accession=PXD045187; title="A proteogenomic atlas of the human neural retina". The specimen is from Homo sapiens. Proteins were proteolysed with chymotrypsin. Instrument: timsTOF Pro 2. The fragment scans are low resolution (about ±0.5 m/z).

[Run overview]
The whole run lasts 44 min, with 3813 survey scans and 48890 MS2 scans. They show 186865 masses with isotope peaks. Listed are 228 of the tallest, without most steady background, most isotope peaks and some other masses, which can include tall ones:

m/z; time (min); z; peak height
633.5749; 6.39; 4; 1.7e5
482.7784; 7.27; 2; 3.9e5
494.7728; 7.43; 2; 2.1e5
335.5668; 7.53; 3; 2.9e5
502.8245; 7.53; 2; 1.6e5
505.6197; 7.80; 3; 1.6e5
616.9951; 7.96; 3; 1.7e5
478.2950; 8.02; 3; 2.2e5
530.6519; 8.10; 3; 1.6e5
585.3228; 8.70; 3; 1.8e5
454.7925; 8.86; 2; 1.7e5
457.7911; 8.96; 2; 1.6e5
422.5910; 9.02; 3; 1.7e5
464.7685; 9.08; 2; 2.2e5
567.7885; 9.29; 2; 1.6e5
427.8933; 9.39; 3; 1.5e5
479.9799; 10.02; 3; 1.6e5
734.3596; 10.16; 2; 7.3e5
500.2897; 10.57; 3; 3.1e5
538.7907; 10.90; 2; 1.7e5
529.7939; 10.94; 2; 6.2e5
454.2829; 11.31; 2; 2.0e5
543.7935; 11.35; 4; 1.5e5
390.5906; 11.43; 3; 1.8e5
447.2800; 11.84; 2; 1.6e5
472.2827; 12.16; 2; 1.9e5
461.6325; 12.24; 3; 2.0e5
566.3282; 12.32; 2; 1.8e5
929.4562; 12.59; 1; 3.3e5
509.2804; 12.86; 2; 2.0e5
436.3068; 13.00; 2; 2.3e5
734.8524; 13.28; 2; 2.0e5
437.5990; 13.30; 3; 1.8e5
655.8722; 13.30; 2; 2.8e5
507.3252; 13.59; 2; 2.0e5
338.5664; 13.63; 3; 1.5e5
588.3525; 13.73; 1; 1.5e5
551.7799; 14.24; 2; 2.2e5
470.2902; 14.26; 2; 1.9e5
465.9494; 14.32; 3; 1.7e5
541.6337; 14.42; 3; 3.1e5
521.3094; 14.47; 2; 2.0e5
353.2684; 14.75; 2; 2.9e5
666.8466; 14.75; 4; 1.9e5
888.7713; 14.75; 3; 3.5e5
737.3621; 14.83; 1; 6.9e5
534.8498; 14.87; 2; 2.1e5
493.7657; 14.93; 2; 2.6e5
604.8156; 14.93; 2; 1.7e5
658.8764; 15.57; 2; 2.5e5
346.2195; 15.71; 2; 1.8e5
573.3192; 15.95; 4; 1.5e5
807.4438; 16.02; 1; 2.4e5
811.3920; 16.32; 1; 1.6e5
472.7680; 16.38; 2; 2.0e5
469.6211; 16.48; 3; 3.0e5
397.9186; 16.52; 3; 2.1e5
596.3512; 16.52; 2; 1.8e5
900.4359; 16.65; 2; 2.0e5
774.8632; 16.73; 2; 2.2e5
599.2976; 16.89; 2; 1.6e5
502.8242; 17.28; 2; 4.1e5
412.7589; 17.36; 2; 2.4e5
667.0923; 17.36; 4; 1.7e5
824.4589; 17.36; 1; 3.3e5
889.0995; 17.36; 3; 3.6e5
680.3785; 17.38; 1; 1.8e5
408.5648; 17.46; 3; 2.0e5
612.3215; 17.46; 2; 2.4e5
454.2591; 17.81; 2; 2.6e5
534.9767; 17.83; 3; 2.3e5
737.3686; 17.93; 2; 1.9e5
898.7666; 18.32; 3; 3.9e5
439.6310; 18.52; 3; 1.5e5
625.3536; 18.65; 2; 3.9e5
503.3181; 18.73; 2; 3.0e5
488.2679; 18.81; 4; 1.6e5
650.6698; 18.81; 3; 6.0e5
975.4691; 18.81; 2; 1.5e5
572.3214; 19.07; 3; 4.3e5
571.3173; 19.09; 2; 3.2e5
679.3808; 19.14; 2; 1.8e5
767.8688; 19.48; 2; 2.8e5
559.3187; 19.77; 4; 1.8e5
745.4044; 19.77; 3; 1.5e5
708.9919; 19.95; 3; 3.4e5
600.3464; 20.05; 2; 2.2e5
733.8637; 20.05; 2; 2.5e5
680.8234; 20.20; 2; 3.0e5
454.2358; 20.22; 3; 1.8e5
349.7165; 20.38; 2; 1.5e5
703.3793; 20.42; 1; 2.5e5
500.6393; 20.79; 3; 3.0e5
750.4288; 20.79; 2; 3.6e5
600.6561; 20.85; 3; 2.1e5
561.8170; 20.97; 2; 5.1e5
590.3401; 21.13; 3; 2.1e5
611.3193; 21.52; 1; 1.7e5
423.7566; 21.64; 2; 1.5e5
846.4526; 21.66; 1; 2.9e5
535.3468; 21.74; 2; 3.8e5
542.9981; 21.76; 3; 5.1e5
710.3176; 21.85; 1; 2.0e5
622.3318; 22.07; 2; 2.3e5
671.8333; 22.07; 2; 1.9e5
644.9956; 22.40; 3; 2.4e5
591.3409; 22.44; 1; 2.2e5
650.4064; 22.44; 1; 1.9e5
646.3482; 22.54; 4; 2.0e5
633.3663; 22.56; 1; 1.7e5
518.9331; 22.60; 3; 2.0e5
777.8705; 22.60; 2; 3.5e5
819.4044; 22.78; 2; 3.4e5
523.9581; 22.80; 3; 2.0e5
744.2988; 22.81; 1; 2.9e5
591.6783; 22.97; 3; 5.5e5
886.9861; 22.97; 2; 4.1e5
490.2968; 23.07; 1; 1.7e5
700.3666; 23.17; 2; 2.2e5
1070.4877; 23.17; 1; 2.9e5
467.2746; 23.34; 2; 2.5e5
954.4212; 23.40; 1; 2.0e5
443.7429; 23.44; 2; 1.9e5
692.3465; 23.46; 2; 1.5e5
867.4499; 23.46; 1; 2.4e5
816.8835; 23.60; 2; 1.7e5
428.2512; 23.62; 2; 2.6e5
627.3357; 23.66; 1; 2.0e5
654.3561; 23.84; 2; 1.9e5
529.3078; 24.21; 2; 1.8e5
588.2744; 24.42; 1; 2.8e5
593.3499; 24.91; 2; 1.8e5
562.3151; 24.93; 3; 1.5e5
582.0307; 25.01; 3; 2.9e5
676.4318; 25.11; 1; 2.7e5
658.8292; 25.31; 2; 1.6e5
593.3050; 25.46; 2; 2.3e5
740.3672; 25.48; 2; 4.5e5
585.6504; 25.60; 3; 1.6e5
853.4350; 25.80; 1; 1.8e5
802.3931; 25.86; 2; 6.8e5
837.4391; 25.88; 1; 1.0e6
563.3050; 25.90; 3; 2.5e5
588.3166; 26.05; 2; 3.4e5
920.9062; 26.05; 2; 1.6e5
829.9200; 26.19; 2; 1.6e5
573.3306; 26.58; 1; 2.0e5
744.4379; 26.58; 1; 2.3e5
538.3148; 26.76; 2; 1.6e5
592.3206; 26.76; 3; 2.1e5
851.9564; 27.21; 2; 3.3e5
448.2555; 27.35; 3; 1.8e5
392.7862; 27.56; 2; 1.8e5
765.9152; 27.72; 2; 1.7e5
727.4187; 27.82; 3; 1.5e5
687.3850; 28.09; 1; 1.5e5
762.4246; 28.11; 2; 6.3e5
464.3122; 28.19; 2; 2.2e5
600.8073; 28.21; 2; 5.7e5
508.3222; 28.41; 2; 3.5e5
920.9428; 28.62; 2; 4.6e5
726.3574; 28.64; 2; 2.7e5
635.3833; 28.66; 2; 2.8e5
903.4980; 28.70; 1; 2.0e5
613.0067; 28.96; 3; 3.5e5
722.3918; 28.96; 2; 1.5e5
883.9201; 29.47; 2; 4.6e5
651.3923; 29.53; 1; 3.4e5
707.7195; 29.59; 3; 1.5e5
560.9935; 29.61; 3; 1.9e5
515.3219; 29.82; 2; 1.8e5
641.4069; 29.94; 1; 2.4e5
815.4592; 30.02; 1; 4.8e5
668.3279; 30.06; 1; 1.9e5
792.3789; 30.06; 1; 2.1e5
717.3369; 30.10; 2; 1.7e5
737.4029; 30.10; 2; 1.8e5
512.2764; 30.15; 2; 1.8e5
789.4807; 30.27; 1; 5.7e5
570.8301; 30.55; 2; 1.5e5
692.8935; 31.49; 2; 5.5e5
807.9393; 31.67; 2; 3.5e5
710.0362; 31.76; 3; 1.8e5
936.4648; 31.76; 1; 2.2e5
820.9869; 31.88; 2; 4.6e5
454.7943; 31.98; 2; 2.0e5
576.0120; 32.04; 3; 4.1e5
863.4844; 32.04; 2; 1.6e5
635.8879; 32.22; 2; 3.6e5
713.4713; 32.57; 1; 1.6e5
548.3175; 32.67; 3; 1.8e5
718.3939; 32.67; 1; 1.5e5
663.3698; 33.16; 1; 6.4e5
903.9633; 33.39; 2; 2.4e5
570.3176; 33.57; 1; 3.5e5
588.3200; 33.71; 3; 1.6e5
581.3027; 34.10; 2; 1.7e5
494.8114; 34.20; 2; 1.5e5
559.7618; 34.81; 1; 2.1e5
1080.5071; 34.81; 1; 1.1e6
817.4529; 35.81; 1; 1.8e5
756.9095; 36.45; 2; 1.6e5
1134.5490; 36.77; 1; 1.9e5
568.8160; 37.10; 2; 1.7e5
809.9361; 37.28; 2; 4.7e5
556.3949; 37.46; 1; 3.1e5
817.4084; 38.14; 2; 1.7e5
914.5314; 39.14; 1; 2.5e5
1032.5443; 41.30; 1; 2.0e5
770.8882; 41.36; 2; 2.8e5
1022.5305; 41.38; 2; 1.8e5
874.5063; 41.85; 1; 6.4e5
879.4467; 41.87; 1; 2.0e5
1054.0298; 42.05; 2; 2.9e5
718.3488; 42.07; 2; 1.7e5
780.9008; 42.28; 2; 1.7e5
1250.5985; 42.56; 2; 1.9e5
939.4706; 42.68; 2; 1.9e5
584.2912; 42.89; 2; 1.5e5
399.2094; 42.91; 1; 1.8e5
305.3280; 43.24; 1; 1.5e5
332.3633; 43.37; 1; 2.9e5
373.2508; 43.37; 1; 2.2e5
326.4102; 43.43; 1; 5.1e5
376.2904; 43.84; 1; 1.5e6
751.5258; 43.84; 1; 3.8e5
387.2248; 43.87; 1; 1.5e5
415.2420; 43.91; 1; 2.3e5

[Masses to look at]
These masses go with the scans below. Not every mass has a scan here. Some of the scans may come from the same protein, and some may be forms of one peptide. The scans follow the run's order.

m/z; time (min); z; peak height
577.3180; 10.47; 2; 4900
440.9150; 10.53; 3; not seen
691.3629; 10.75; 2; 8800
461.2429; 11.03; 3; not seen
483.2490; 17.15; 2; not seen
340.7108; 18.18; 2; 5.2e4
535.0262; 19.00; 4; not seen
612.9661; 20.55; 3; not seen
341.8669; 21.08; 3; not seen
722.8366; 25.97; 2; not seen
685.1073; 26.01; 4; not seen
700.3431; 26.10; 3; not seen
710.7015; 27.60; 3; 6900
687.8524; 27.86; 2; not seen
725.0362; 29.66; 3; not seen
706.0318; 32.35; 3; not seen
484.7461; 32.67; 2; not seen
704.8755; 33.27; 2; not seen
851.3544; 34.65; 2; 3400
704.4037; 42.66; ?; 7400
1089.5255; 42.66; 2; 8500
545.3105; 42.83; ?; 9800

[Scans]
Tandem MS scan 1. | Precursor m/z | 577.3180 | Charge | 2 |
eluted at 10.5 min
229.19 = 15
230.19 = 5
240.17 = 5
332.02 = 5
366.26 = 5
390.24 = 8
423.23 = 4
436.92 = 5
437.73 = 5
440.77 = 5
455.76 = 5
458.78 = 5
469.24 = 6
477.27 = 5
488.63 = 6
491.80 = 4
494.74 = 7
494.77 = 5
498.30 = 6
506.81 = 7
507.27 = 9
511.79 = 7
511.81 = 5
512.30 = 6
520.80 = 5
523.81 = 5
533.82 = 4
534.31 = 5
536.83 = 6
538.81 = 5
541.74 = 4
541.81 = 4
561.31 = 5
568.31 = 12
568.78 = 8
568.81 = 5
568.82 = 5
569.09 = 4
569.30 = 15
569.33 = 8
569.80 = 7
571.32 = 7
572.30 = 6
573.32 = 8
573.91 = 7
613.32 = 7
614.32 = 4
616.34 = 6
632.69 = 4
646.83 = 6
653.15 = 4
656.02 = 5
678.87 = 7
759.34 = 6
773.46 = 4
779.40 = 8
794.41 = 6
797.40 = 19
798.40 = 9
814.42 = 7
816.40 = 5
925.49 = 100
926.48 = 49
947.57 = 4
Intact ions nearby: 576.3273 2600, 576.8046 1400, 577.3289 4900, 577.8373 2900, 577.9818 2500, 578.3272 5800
Shortlist:
* LDRNNPSKPL (0.99)
Protein: WD repeat-containing protein 1 (WDR1, O75083)
Assigned peaks: 229.19 [y(2) or b(2)]; 568.31 [precursor-H2O++]; 569.30 [precursor-NH3++]; 613.32 [b(5)]; 779.40 [b(7)-H2O]; 797.40 [b(7)]; 798.40 [b(7) 13C]; 925.49 [y(8)]; 926.48 [y(8) 13C]

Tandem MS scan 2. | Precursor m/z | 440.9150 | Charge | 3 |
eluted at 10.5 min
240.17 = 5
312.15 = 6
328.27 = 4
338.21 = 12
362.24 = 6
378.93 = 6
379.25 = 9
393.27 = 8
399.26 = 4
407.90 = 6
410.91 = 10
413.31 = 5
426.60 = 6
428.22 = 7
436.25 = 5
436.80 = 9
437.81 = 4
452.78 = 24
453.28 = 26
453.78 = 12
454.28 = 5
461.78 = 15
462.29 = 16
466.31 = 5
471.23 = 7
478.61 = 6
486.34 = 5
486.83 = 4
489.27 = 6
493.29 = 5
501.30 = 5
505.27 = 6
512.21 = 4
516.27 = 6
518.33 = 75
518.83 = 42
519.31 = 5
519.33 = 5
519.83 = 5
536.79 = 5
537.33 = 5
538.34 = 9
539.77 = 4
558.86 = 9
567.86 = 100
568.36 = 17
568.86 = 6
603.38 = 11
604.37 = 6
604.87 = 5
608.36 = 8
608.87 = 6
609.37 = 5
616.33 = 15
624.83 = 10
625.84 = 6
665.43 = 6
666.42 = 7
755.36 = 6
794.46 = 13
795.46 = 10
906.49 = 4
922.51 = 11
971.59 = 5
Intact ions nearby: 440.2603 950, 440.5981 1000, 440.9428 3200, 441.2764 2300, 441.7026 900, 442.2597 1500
Shortlist:
* DAVLQEKAKRY (0.99)
Protein: SURP and G-patch domain-containing protein 2 (SUGP2, Q8IX01)
Assigned peaks: 338.21 [y(2)]; 379.25 [y(9)+++]; 399.26 [b(4)]; 428.22 [b(8)++]; 452.78 [y(7)-H2O++]; 461.78 [y(7)++]; 466.31 [y(3)]; 518.33 [y(8)++]; 537.33 [y(4)]; 558.86 [y(9)-H2O++]; 567.86 [y(9)++]; 603.38 [y(10)++]; 665.43 [y(5)]; 794.46 [y(6)]; 922.51 [y(7)]

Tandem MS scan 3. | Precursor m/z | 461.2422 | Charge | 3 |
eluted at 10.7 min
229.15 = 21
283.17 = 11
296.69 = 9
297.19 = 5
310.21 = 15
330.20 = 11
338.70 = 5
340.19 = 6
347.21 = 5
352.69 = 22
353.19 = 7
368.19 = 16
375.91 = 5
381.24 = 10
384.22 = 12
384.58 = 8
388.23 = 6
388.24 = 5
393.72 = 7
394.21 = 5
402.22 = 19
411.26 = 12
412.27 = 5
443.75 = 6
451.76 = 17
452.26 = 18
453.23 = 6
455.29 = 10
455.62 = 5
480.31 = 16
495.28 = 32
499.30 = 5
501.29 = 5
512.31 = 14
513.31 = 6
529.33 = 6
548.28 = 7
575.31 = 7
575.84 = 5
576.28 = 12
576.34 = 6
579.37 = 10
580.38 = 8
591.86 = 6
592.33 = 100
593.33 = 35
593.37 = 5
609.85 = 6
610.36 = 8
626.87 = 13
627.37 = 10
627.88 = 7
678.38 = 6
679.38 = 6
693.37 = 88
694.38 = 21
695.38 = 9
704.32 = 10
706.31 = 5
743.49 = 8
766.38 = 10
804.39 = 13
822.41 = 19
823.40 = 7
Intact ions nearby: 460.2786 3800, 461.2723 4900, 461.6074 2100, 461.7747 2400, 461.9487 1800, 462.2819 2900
Shortlist:
* TEHAHQVVVAKY (0.99)
Protein: WD repeat-containing protein 1 (WDR1, O75083)
Assigned peaks: 310.21 [y(2)]; 352.69 [b(6)++]; 368.19 [b(3)]; 381.24 [y(3)]; 384.58 [y(10)+++]; 402.22 [b(7)++]; 411.26 [a(4)]; 451.76 [b(8)++]; 455.29 [precursor-H2O+++]; 480.31 [y(4)]; 501.29 [b(9)++]; 576.28 [b(5)]; 579.37 [y(5)]; 678.38 [y(6)]; 704.32 [b(6)]

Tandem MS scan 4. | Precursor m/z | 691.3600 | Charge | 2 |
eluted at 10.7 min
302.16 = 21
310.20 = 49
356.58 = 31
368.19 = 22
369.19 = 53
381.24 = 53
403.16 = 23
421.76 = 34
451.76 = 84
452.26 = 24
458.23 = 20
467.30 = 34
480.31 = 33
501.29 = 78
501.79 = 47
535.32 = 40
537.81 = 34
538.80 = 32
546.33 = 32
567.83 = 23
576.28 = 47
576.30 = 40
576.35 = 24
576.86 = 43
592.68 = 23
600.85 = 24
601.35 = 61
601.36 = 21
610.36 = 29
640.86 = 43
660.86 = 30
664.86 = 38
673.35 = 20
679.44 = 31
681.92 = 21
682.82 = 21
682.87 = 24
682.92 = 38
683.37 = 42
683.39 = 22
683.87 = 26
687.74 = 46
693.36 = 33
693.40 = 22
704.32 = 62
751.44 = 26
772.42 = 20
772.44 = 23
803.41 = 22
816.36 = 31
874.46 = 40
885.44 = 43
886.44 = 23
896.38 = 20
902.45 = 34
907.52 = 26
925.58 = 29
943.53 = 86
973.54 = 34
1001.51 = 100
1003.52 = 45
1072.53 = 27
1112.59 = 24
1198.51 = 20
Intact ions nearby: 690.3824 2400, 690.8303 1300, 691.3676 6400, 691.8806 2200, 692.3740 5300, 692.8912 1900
The same neutral mass as scan 3, in a different charge state and at about the same time. Recurring here: that scan's b(3), b(5), b(6), y(2), y(3) and y(4).
Shortlist:
* TEHAHQVVVAKY (0.99)
Protein: WD repeat-containing protein 1 (WDR1, O75083)
Assigned peaks: 310.20 [y(2)]; 368.19 [b(3)]; 381.24 [y(3)]; 480.31 [y(4)]; 576.28 [b(5)]; 600.85 [b(11)++]; 640.86 [y(11)++]; 704.32 [b(6)]; 803.41 [b(7)]; 902.45 [b(8)]; 925.58 [y(8)-H2O]; 943.53 [y(8)]; 1001.51 [b(9)]; 1072.53 [b(10)]

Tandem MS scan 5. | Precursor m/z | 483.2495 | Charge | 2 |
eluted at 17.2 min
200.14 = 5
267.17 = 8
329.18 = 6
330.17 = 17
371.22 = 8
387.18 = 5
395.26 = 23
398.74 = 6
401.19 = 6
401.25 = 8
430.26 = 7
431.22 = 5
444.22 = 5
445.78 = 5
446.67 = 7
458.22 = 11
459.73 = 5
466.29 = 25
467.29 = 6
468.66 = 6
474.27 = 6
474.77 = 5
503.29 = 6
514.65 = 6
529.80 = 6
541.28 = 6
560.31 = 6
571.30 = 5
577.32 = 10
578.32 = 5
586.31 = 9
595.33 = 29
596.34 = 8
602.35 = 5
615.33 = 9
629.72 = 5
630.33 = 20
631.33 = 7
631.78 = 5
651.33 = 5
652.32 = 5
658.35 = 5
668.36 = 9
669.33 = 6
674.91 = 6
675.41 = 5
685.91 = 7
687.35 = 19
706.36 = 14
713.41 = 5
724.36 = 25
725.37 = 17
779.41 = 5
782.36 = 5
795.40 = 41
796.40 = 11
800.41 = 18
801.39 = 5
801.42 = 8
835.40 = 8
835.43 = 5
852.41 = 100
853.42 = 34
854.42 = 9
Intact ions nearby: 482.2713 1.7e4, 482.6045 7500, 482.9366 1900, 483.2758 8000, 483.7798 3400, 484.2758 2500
Shortlist:
* LGAEEAKTF (0.99)
Protein: Calumenin (CALU, O43852)
Assigned peaks: 267.17 [y(2)]; 371.22 [b(4)]; 395.26 [y(3)]; 466.29 [y(4)]; 467.29 [y(4) 13C]; 571.30 [b(6)]; 577.32 [y(5)-H2O]; 595.33 [y(5)]; 596.34 [y(5) 13C]; 706.36 [y(6)-H2O]; 724.36 [y(6)]; 782.36 [b(8)-H2O]; 795.40 [y(7)]; 796.40 [y(7) 13C]; 800.41 [b(8)]; 801.39 [b(8) 13C]; 835.40 [y(8)-NH3]; 852.41 [y(8)]; 853.42 [y(8) 13C]

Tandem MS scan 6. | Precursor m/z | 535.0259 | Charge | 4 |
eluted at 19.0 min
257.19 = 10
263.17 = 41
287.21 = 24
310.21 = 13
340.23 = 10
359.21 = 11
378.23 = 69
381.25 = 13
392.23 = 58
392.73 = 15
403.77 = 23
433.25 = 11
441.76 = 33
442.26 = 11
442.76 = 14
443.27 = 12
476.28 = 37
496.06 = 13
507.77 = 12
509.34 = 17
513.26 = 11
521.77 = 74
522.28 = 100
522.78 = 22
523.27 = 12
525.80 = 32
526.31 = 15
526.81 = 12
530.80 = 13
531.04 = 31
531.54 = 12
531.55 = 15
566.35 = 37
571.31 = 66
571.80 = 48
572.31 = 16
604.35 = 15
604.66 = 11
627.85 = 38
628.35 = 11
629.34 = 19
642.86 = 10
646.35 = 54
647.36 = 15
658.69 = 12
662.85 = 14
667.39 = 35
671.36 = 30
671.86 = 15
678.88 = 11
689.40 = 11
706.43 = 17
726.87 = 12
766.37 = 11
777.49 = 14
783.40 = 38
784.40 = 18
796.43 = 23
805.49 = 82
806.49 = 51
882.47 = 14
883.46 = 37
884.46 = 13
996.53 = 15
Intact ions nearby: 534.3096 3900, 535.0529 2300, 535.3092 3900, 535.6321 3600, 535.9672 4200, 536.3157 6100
Shortlist:
* FRDLNHVC[Carbamidomethyl]VISETGKAKY (0.99)
Protein: Hypoxanthine-guanine phosphoribosyltransferase (HPRT1, P00492)
Assigned peaks: 287.21 [b(2)-NH3]; 310.21 [y(2)]; 381.25 [y(3)]; 392.23 [b(6)++]; 441.76 [b(7)++]; 509.34 [y(4)]; 521.77 [b(8)++]; 530.80 [precursor-H2O++++]; 566.35 [y(5)]; 571.31 [b(9)++]; 627.85 [b(10)++]; 629.34 [b(5)-NH3]; 646.35 [b(5)]; 647.36 [b(5) 13C]; 667.39 [y(6)]; 671.36 [b(11)++]; 726.87 [b(12)-H2O++]; 766.37 [b(6)-NH3]; 777.49 [b(13)-H2O++]; 783.40 [b(6)]; 784.40 [b(6) 13C]; 796.43 [y(7)]; 882.47 [b(7)]; 883.46 [y(8)]; 884.46 [y(8) 13C]; 996.53 [y(9)]

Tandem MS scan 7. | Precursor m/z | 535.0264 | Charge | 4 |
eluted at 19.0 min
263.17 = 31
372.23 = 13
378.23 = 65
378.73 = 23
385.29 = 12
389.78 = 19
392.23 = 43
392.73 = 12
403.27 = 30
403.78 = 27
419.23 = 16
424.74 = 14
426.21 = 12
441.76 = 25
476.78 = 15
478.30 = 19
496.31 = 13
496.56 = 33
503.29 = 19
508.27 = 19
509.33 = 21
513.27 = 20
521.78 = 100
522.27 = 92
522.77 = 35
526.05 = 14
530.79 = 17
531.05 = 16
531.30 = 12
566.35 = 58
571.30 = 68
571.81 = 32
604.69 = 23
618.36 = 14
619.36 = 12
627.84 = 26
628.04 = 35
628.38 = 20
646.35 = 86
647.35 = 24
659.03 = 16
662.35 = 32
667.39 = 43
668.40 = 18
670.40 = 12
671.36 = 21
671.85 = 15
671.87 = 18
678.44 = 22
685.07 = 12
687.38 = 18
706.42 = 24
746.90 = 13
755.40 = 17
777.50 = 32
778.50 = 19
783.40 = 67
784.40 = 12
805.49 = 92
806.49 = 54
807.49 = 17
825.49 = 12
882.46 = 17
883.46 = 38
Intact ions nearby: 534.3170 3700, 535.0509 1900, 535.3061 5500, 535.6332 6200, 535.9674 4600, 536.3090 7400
Same precursor as scan 6 and at about the same time. Recurring here: scan 6's b(8)++, b(9)++, b(10)++, b(11)++, y(4), y(5), y(6) and y(8).
Shortlist:
* FRDLNHVC[Carbamidomethyl]VISETGKAKY (0.99)
Protein: Hypoxanthine-guanine phosphoribosyltransferase (HPRT1, P00492)
Assigned peaks: 392.23 [b(6)++]; 419.23 [b(3)]; 441.76 [b(7)++]; 509.33 [y(4)]; 521.78 [b(8)++]; 566.35 [y(5)]; 571.30 [b(9)++]; 618.36 [a(5)]; 628.04 [b(10)++]; 646.35 [b(5)]; 647.35 [b(5) 13C]; 667.39 [y(6)]; 668.40 [y(6) 13C]; 671.36 [b(11)++]; 755.40 [a(6)]; 783.40 [b(6)]; 784.40 [b(6) 13C]; 882.46 [b(7)]; 883.46 [y(8)]

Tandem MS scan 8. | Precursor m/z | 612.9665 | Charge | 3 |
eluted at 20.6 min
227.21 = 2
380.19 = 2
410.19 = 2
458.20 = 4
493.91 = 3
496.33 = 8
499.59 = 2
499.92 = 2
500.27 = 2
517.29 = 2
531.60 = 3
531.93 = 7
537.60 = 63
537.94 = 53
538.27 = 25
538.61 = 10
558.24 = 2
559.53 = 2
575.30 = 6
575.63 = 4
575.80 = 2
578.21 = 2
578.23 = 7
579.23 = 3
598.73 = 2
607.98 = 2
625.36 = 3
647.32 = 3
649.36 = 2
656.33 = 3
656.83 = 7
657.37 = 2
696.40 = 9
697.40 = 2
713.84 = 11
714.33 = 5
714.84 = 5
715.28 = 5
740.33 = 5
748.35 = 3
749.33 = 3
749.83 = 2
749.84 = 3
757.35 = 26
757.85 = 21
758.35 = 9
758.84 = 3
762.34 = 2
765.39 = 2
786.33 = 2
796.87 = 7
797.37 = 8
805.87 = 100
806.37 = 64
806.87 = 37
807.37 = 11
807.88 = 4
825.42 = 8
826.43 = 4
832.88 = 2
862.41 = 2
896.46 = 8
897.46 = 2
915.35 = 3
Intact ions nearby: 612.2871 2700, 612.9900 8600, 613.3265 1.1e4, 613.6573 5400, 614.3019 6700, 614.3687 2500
Shortlist:
* ILPSDYDHAEAEARHL (0.99)
Protein: Calumenin (CALU, O43852)
Assigned peaks: 227.21 [b(2)]; 496.33 [y(4)]; 517.29 [y(9)++]; 537.60 [y(14)+++]; 625.36 [y(5)]; 656.33 [y(11)++]; 696.40 [y(6)]; 697.40 [y(6) 13C]; 713.84 [y(12)++]; 757.35 [y(13)++]; 786.33 [b(7)-H2O]; 805.87 [y(14)++]; 825.42 [y(7)]; 826.43 [y(7) 13C]; 862.41 [y(15)++]; 896.46 [y(8)]; 897.46 [y(8) 13C]

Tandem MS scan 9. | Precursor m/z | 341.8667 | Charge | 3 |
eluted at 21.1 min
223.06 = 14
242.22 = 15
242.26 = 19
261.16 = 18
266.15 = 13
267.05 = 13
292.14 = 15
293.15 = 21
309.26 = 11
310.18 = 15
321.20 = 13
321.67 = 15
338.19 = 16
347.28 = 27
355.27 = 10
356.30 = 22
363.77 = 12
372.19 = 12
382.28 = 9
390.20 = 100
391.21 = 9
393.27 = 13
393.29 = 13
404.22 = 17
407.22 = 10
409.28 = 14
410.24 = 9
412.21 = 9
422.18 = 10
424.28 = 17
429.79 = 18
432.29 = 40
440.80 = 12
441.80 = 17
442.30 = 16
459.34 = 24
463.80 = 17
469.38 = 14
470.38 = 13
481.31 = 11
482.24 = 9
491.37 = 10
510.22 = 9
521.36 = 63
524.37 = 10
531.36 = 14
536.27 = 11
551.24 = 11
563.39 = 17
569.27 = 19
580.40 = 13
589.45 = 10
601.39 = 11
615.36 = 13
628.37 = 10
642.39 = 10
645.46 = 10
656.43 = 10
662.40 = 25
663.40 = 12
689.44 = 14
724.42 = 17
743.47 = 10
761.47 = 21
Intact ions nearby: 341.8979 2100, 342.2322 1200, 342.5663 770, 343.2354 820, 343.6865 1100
Shortlist:
* PYEIKKVF (0.99)
Protein: WD repeat-containing protein 1 (WDR1, O75083)
Assigned peaks: 261.16 [b(2) or y(4)++]; 382.28 [y(6)++]; 390.20 [b(3)]; 391.21 [b(3) 13C]; 393.27 [y(3)]; 429.79 [b(7)++]; 463.80 [y(7)++]; 521.36 [y(4)]

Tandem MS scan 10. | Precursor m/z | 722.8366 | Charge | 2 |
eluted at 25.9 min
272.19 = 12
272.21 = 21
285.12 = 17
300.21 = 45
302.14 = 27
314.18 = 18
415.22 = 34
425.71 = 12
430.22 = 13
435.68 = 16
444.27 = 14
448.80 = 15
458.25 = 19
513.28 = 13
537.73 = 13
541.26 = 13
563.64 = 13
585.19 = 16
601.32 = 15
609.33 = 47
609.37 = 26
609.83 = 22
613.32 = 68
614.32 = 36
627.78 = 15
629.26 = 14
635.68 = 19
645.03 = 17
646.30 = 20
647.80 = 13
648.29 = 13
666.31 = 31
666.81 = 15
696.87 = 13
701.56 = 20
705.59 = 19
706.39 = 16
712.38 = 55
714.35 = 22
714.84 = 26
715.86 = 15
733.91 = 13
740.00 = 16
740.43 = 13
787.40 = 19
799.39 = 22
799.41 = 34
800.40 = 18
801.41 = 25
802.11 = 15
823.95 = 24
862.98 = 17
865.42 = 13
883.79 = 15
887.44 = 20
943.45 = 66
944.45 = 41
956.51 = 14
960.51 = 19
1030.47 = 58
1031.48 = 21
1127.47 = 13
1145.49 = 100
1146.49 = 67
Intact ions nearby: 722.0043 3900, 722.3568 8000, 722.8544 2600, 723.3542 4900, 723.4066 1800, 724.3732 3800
Shortlist:
* LWDSGSSVGEITGH (0.99)
Protein: WD repeat-containing protein 1 (WDR1, O75083)
Assigned peaks: 272.21 [a(2)]; 300.21 [b(2)]; 314.18 [y(3)]; 415.22 [b(3)]; 541.26 [b(5)-H2O]; 613.32 [y(6)]; 614.32 [y(6) 13C]; 646.30 [b(6)]; 666.31 [y(13)++]; 712.38 [y(7)]; 799.41 [y(8)]; 800.40 [y(8) 13C]; 943.45 [y(10)]; 944.45 [y(10) 13C]; 1030.47 [y(11)]; 1031.48 [y(11) 13C]; 1127.47 [y(12)-H2O]; 1145.49 [y(12)]; 1146.49 [y(12) 13C]

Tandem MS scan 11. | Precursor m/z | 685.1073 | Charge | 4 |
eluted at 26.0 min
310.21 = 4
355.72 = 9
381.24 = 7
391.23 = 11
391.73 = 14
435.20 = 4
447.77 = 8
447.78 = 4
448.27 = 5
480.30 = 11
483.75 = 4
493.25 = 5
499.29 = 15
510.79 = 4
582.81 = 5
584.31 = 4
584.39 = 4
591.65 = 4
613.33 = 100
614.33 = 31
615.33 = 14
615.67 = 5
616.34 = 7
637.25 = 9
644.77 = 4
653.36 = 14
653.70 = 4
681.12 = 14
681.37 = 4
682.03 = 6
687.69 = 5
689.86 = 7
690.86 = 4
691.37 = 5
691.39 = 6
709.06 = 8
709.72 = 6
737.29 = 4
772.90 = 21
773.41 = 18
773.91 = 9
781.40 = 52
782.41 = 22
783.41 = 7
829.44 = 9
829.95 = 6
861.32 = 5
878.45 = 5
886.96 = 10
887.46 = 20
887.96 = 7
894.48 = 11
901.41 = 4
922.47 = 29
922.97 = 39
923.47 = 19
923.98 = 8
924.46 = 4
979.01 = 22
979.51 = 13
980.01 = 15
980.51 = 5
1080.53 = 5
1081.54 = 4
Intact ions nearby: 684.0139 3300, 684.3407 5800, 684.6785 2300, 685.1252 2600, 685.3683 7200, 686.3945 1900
Relative to scan 4, this peptide measures about 1355.69 Da heavier. Shared peaks include scan 4's y(2), y(3) and y(4).
Shortlist:
* RNIDNPALADIYTEHAHQVVVAKY (0.99)
Protein: WD repeat-containing protein 1 (WDR1, O75083)
Assigned peaks: 310.21 [y(2)]; 355.72 [b(6)++]; 381.24 [y(3)]; 391.23 [b(7)++]; 447.77 [b(8)++]; 480.30 [y(4)]; 499.29 [b(4)]; 613.33 [b(5)]; 614.33 [b(5) 13C]; 653.36 [y(17)+++]; 691.39 [y(12)++]; 772.90 [y(13)++]; 781.40 [b(7)]; 782.41 [b(7) 13C]; 829.44 [y(14)++]; 886.96 [y(15)++]; 894.48 [b(8)]; 922.47 [y(16)++]; 979.01 [y(17)++]; 1080.53 [b(10)]

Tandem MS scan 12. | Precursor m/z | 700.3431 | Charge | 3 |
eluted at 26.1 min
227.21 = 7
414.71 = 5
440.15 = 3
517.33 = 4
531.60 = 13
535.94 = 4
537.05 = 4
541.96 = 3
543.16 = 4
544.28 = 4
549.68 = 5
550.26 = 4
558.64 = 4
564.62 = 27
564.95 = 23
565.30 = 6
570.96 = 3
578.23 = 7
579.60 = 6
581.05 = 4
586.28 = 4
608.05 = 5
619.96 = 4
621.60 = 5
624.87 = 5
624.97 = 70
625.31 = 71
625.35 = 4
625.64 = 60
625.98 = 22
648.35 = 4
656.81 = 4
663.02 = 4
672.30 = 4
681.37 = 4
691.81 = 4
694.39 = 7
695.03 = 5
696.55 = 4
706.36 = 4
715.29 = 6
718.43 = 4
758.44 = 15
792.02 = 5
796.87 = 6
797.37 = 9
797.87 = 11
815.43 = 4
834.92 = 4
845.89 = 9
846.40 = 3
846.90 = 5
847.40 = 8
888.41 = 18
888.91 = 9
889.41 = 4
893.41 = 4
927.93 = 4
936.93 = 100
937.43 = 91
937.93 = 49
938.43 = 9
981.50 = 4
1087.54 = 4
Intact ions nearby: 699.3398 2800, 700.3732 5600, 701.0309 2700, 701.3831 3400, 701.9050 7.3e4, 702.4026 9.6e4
Compared with scan 8, this peptide measures about 262.13 Da heavier. Shared peaks include scan 8's b(2). Shifted by that mass, divided by the ion's charge: that scan's y(4) to 758.44 (y(6) here), y(7) to 1087.54 (y(9) here), y(9)++ to 648.35 (y(11)++ here), y(13)++ to 888.41 (y(15)++ here), y(14)++ to 936.93 (y(16)++ here).
Shortlist:
* ILPSDYDHAEAEARHLVY (0.99)
Protein: Calumenin (CALU, O43852)
Assigned peaks: 227.21 [b(2)]; 531.60 [y(4)]; 544.28 [y(9)++]; 625.31 [y(16)+++]; 648.35 [y(11)++]; 758.44 [y(6)]; 888.41 [y(15)++]; 936.93 [y(16)++]; 1087.54 [y(9)]

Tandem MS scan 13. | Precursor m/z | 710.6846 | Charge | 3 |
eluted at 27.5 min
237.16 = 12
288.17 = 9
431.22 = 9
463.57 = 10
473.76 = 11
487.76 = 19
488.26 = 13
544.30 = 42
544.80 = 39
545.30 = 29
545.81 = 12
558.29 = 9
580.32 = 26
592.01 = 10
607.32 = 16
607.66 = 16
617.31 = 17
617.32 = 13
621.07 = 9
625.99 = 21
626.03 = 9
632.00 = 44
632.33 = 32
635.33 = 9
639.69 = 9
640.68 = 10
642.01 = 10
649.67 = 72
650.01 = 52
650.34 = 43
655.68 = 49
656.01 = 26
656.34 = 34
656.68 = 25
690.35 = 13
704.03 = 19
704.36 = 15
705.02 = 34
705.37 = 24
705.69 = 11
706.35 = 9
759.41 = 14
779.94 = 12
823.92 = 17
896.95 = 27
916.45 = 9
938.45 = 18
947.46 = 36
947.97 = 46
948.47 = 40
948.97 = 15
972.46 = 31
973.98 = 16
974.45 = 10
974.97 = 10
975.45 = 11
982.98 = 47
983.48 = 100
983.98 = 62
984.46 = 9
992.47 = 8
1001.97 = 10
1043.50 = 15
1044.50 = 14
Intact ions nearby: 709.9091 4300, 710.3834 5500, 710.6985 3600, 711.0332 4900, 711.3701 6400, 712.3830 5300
Shortlist:
* KMADKDGDLIATKEEFTAF (0.90)
Protein: Calumenin (CALU, O43852)
Assigned peaks: 237.16 [y(2)]; 431.22 [b(8)++]; 487.76 [b(9)++]; 544.30 [b(10)++]; 632.00 [b(17)+++]; 635.33 [y(11)++]; 655.68 [b(18)+++]; 705.02 [precursor-H2O+++]; 896.95 [b(16)++]; 947.46 [b(17)++]; 972.46 [y(8)]; 974.45 [b(9)]; 983.48 [b(18)++]; 1001.97 [y(18)++]; 1043.50 [y(9)]

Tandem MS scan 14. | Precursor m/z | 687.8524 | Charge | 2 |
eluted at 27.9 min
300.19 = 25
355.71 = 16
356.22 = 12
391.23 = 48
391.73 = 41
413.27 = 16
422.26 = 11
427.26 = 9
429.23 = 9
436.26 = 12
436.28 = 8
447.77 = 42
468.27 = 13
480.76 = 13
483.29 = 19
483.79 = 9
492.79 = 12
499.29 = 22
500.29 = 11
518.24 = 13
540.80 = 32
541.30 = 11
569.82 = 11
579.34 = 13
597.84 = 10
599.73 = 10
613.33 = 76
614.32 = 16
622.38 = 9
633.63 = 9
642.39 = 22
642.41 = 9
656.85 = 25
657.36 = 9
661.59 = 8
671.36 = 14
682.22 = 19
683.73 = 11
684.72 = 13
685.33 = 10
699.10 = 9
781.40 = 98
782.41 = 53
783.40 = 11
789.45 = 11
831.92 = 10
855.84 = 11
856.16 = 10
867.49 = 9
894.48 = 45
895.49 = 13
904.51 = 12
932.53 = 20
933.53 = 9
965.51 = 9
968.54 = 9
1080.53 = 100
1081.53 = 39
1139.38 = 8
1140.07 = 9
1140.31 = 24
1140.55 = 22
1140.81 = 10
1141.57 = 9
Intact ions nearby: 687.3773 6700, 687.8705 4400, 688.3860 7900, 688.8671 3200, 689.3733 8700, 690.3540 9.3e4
Against scan 11, this peptide measures about 1362.71 Da lighter. Shared peaks include scan 11's b(4), b(5), b(7), b(7)++, b(8), b(8)++ and b(10).
Shortlist:
* RNIDNPALADIY (0.99)
Protein: WD repeat-containing protein 1 (WDR1, O75083)
Assigned peaks: 356.22 [a(3)]; 391.23 [b(7)++]; 447.77 [b(8)++]; 499.29 [b(4)]; 540.80 [b(10)++]; 613.33 [b(5)]; 614.32 [b(5) 13C]; 781.40 [b(7)]; 782.41 [b(7) 13C]; 894.48 [b(8)]; 895.49 [b(8) 13C]; 965.51 [b(9)]; 1080.53 [b(10)]; 1081.53 [b(10) 13C]

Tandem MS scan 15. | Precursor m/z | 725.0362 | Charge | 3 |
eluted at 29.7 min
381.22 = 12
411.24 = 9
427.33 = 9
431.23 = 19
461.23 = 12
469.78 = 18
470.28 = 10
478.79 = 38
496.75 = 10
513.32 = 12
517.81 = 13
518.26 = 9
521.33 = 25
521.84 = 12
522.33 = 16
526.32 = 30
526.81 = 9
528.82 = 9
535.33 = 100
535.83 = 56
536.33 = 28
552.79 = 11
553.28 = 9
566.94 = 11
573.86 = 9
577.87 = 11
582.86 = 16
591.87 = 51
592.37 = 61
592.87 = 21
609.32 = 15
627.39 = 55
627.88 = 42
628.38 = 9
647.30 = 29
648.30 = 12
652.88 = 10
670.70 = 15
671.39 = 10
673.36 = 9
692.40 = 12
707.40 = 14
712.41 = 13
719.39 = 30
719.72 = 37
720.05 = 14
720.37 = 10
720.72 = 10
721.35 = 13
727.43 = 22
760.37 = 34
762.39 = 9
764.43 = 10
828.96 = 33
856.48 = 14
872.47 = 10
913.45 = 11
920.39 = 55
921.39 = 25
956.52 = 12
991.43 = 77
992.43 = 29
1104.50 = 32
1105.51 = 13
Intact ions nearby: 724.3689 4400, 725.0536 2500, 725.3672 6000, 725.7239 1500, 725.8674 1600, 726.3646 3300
Shortlist:
* GKKIDGQQTIIAC[Carbamidomethyl]IESHQF (0.99)
Protein: F-actin-capping protein subunit alpha-2 (CAPZA2, P47755)
Assigned peaks: 427.33 [b(4)]; 431.23 [y(3)]; 469.78 [b(9)-H2O++]; 478.79 [b(9)++]; 518.26 [y(4)]; 526.32 [b(10)-H2O++]; 535.33 [b(10)++]; 552.79 [y(9)++ or b(15)+++]; 591.87 [b(11)++]; 609.32 [y(10)++]; 627.39 [b(12)++]; 647.30 [y(5)]; 648.30 [y(5) 13C]; 707.40 [b(13)++]; 719.39 [precursor-H2O+++]; 727.43 [b(7)]; 760.37 [y(6)]; 920.39 [y(7)]; 921.39 [y(7) 13C]; 956.52 [b(9)]; 991.43 [y(8)]; 992.43 [y(8) 13C]; 1104.50 [y(9)]; 1105.51 [y(9) 13C]

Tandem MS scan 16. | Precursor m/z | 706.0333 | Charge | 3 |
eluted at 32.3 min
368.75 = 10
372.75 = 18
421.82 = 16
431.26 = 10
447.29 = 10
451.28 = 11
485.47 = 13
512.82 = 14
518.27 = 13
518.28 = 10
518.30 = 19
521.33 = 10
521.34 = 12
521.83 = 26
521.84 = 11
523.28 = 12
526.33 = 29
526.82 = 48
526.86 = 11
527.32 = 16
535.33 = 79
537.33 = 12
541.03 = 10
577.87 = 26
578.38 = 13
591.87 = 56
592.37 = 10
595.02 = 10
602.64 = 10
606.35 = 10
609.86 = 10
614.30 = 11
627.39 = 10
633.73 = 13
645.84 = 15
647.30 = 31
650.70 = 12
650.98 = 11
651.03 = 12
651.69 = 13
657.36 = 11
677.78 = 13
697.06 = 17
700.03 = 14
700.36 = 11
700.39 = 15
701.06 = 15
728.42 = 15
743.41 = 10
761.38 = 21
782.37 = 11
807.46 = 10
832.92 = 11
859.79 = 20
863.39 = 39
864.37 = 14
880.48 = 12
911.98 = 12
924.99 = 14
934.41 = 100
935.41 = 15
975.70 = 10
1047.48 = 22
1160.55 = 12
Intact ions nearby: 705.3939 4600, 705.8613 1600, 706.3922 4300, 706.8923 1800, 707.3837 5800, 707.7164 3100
Relative to scan 15, the neutral mass is about 57.01 Da lighter. The peaks in common include that scan's b(10)++, b(11)++, b(12)++, y(3), y(4) and y(5). Shifted by that mass: scan 15's y(7) to 863.39, y(8) to 934.41, y(9) to 1047.48.
Shortlist:
* GKKIDGQQTIIACIESHQF (0.99)
Protein: F-actin-capping protein subunit alpha-2 (CAPZA2, P47755)
Assigned peaks: 431.26 [y(3)]; 518.30 [y(4)]; 535.33 [b(10)++]; 591.87 [b(11)++]; 627.39 [b(12)++]; 647.30 [y(5)]; 700.39 [precursor-H2O+++]; 863.39 [y(7)]; 864.37 [y(7) 13C]; 911.98 [b(17)++]; 934.41 [y(8)]; 935.41 [y(8) 13C]; 1047.48 [y(9)]; 1160.55 [y(10)]

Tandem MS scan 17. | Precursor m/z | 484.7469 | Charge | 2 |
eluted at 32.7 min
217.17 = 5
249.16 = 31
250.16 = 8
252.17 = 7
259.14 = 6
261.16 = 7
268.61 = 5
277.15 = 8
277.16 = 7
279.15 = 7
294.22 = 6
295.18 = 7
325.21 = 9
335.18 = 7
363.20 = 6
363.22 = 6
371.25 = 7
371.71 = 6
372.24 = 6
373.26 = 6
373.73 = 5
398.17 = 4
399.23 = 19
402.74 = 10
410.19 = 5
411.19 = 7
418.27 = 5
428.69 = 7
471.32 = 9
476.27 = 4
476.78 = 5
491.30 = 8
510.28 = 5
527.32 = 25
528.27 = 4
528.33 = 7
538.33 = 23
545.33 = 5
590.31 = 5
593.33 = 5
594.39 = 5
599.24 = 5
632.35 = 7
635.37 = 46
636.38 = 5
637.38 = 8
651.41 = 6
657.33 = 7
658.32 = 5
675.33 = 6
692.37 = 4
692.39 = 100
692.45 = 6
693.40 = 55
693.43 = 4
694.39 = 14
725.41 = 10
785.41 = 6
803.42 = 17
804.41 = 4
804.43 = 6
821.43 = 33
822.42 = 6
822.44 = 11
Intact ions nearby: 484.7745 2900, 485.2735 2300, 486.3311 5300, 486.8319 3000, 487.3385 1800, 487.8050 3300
Shortlist:
* FEGPPFKF (0.99)
Protein: WD repeat-containing protein 1 (WDR1, O75083)
Assigned peaks: 249.16 [a(2)]; 259.14 [b(2)-H2O]; 294.22 [y(2)]; 510.28 [b(5)-H2O]; 528.27 [b(5)]; 538.33 [y(4)]; 635.37 [y(5)]; 636.38 [y(5) 13C]; 657.33 [b(6)-H2O]; 692.39 [y(6)]; 785.41 [b(7)-H2O]; 803.42 [b(7)]; 821.43 [y(7)]; 822.42 [y(7) 13C]

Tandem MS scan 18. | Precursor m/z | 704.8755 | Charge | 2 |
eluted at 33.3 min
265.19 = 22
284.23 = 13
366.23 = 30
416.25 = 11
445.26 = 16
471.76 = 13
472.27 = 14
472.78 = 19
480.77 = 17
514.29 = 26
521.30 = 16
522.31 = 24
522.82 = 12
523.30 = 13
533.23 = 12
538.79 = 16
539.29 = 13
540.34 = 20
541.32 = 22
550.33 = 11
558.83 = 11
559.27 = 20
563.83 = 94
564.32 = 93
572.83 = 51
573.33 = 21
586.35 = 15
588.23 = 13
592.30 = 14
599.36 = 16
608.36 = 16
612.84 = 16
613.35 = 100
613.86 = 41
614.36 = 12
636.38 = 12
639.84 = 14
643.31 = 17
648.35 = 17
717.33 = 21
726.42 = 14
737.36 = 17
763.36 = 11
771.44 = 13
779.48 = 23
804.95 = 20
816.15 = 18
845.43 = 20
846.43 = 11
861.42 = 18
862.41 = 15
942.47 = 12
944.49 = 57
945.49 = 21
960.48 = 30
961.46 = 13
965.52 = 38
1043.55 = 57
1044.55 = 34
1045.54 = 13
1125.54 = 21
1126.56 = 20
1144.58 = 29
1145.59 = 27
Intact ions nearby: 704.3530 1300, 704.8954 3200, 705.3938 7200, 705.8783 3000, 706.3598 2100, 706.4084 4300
Shortlist:
* LAVC[Carbamidomethyl]DASKVVTVF (0.99)
Protein: WD repeat-containing protein 1 (WDR1, O75083)
Assigned peaks: 265.19 [y(2)]; 284.23 [b(3)]; 366.23 [y(3)]; 416.25 [a(4)]; 541.32 [b(5)-H2O]; 559.27 [b(5)]; 564.32 [y(5)]; 572.83 [b(11)++]; 612.84 [y(11)++]; 648.35 [y(12)++]; 717.33 [b(7)]; 779.48 [y(7)]; 845.43 [b(8)]; 846.43 [b(8) 13C]; 944.49 [b(9)]; 945.49 [b(9) 13C]; 965.52 [y(9)]; 1043.55 [b(10)]; 1044.55 [b(10) 13C]; 1125.54 [y(10)]; 1144.58 [b(11)]

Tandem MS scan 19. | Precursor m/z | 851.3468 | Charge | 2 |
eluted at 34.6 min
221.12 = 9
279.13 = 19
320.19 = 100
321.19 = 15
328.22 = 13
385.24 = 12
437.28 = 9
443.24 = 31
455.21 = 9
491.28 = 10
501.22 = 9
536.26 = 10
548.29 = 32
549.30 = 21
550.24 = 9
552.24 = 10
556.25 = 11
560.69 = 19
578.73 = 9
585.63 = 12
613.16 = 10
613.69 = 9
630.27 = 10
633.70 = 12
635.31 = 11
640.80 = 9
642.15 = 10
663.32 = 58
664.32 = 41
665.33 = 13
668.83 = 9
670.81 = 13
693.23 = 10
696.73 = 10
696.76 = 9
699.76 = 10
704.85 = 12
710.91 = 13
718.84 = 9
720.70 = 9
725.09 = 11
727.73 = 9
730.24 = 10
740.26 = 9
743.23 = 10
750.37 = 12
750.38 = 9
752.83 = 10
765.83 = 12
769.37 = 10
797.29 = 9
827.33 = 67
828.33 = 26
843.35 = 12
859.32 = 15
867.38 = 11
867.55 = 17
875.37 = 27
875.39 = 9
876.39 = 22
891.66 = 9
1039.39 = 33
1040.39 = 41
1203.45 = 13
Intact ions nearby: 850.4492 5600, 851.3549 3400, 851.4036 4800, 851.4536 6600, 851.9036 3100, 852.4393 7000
Shortlist:
* GYVLDDPDPDDGFNY (0.99)
Protein: Calumenin (CALU, O43852)
Assigned peaks: 221.12 [b(2)]; 279.13 [y(2)-NH3]; 320.19 [b(3)]; 443.24 [y(3)]; 548.29 [b(5)]; 635.31 [a(6)]; 663.32 [b(6)]; 730.24 [y(6)]; 827.33 [y(7)]; 828.33 [y(7) 13C]; 875.37 [b(8)]; 1039.39 [y(9)]

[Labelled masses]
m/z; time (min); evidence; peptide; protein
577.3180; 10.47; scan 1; LDRNNPSKPL; WDR1
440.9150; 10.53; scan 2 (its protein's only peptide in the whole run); DAVLQEKAKRY; SUGP2 (rests on one peptide)
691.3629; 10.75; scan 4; TEHAHQVVVAKY; WDR1
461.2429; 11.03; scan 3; TEHAHQVVVAKY; WDR1
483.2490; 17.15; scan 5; LGAEEAKTF; CALU
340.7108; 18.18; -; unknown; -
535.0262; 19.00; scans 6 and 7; FRDLNHVC[Carbamidomethyl]VISETGKAKY; HPRT1
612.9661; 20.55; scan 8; ILPSDYDHAEAEARHL; CALU
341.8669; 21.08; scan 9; PYEIKKVF; WDR1
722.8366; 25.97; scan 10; LWDSGSSVGEITGH; WDR1
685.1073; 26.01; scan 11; RNIDNPALADIYTEHAHQVVVAKY; WDR1
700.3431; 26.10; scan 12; ILPSDYDHAEAEARHLVY; CALU
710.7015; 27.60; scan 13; KMADKDGDLIATKEEFTAF; CALU
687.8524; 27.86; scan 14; RNIDNPALADIY; WDR1
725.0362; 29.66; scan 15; GKKIDGQQTIIAC[Carbamidomethyl]IESHQF; CAPZA2
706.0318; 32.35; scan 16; GKKIDGQQTIIACIESHQF; CAPZA2
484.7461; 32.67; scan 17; FEGPPFKF; WDR1
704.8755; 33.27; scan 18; LAVC[Carbamidomethyl]DASKVVTVF; WDR1
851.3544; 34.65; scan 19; GYVLDDPDPDDGFNY; CALU
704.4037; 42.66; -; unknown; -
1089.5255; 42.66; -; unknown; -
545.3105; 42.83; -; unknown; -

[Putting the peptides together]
- Scans 1, 3, 4, 9, 10, 11, 14, 17 and 18: 8 peptides of WD repeat-containing protein 1 (WDR1, O75083). These scans cover residues 2-9, 43-66, 132-145, 174-181, 304-313 and 504-516 of its 606 residues.
- Scans 5, 8, 12, 13 and 19: 5 peptides of Calumenin (CALU, O43852). These scans cover residues 53-61, 135-149, 161-179 and 258-275 of its 315 residues.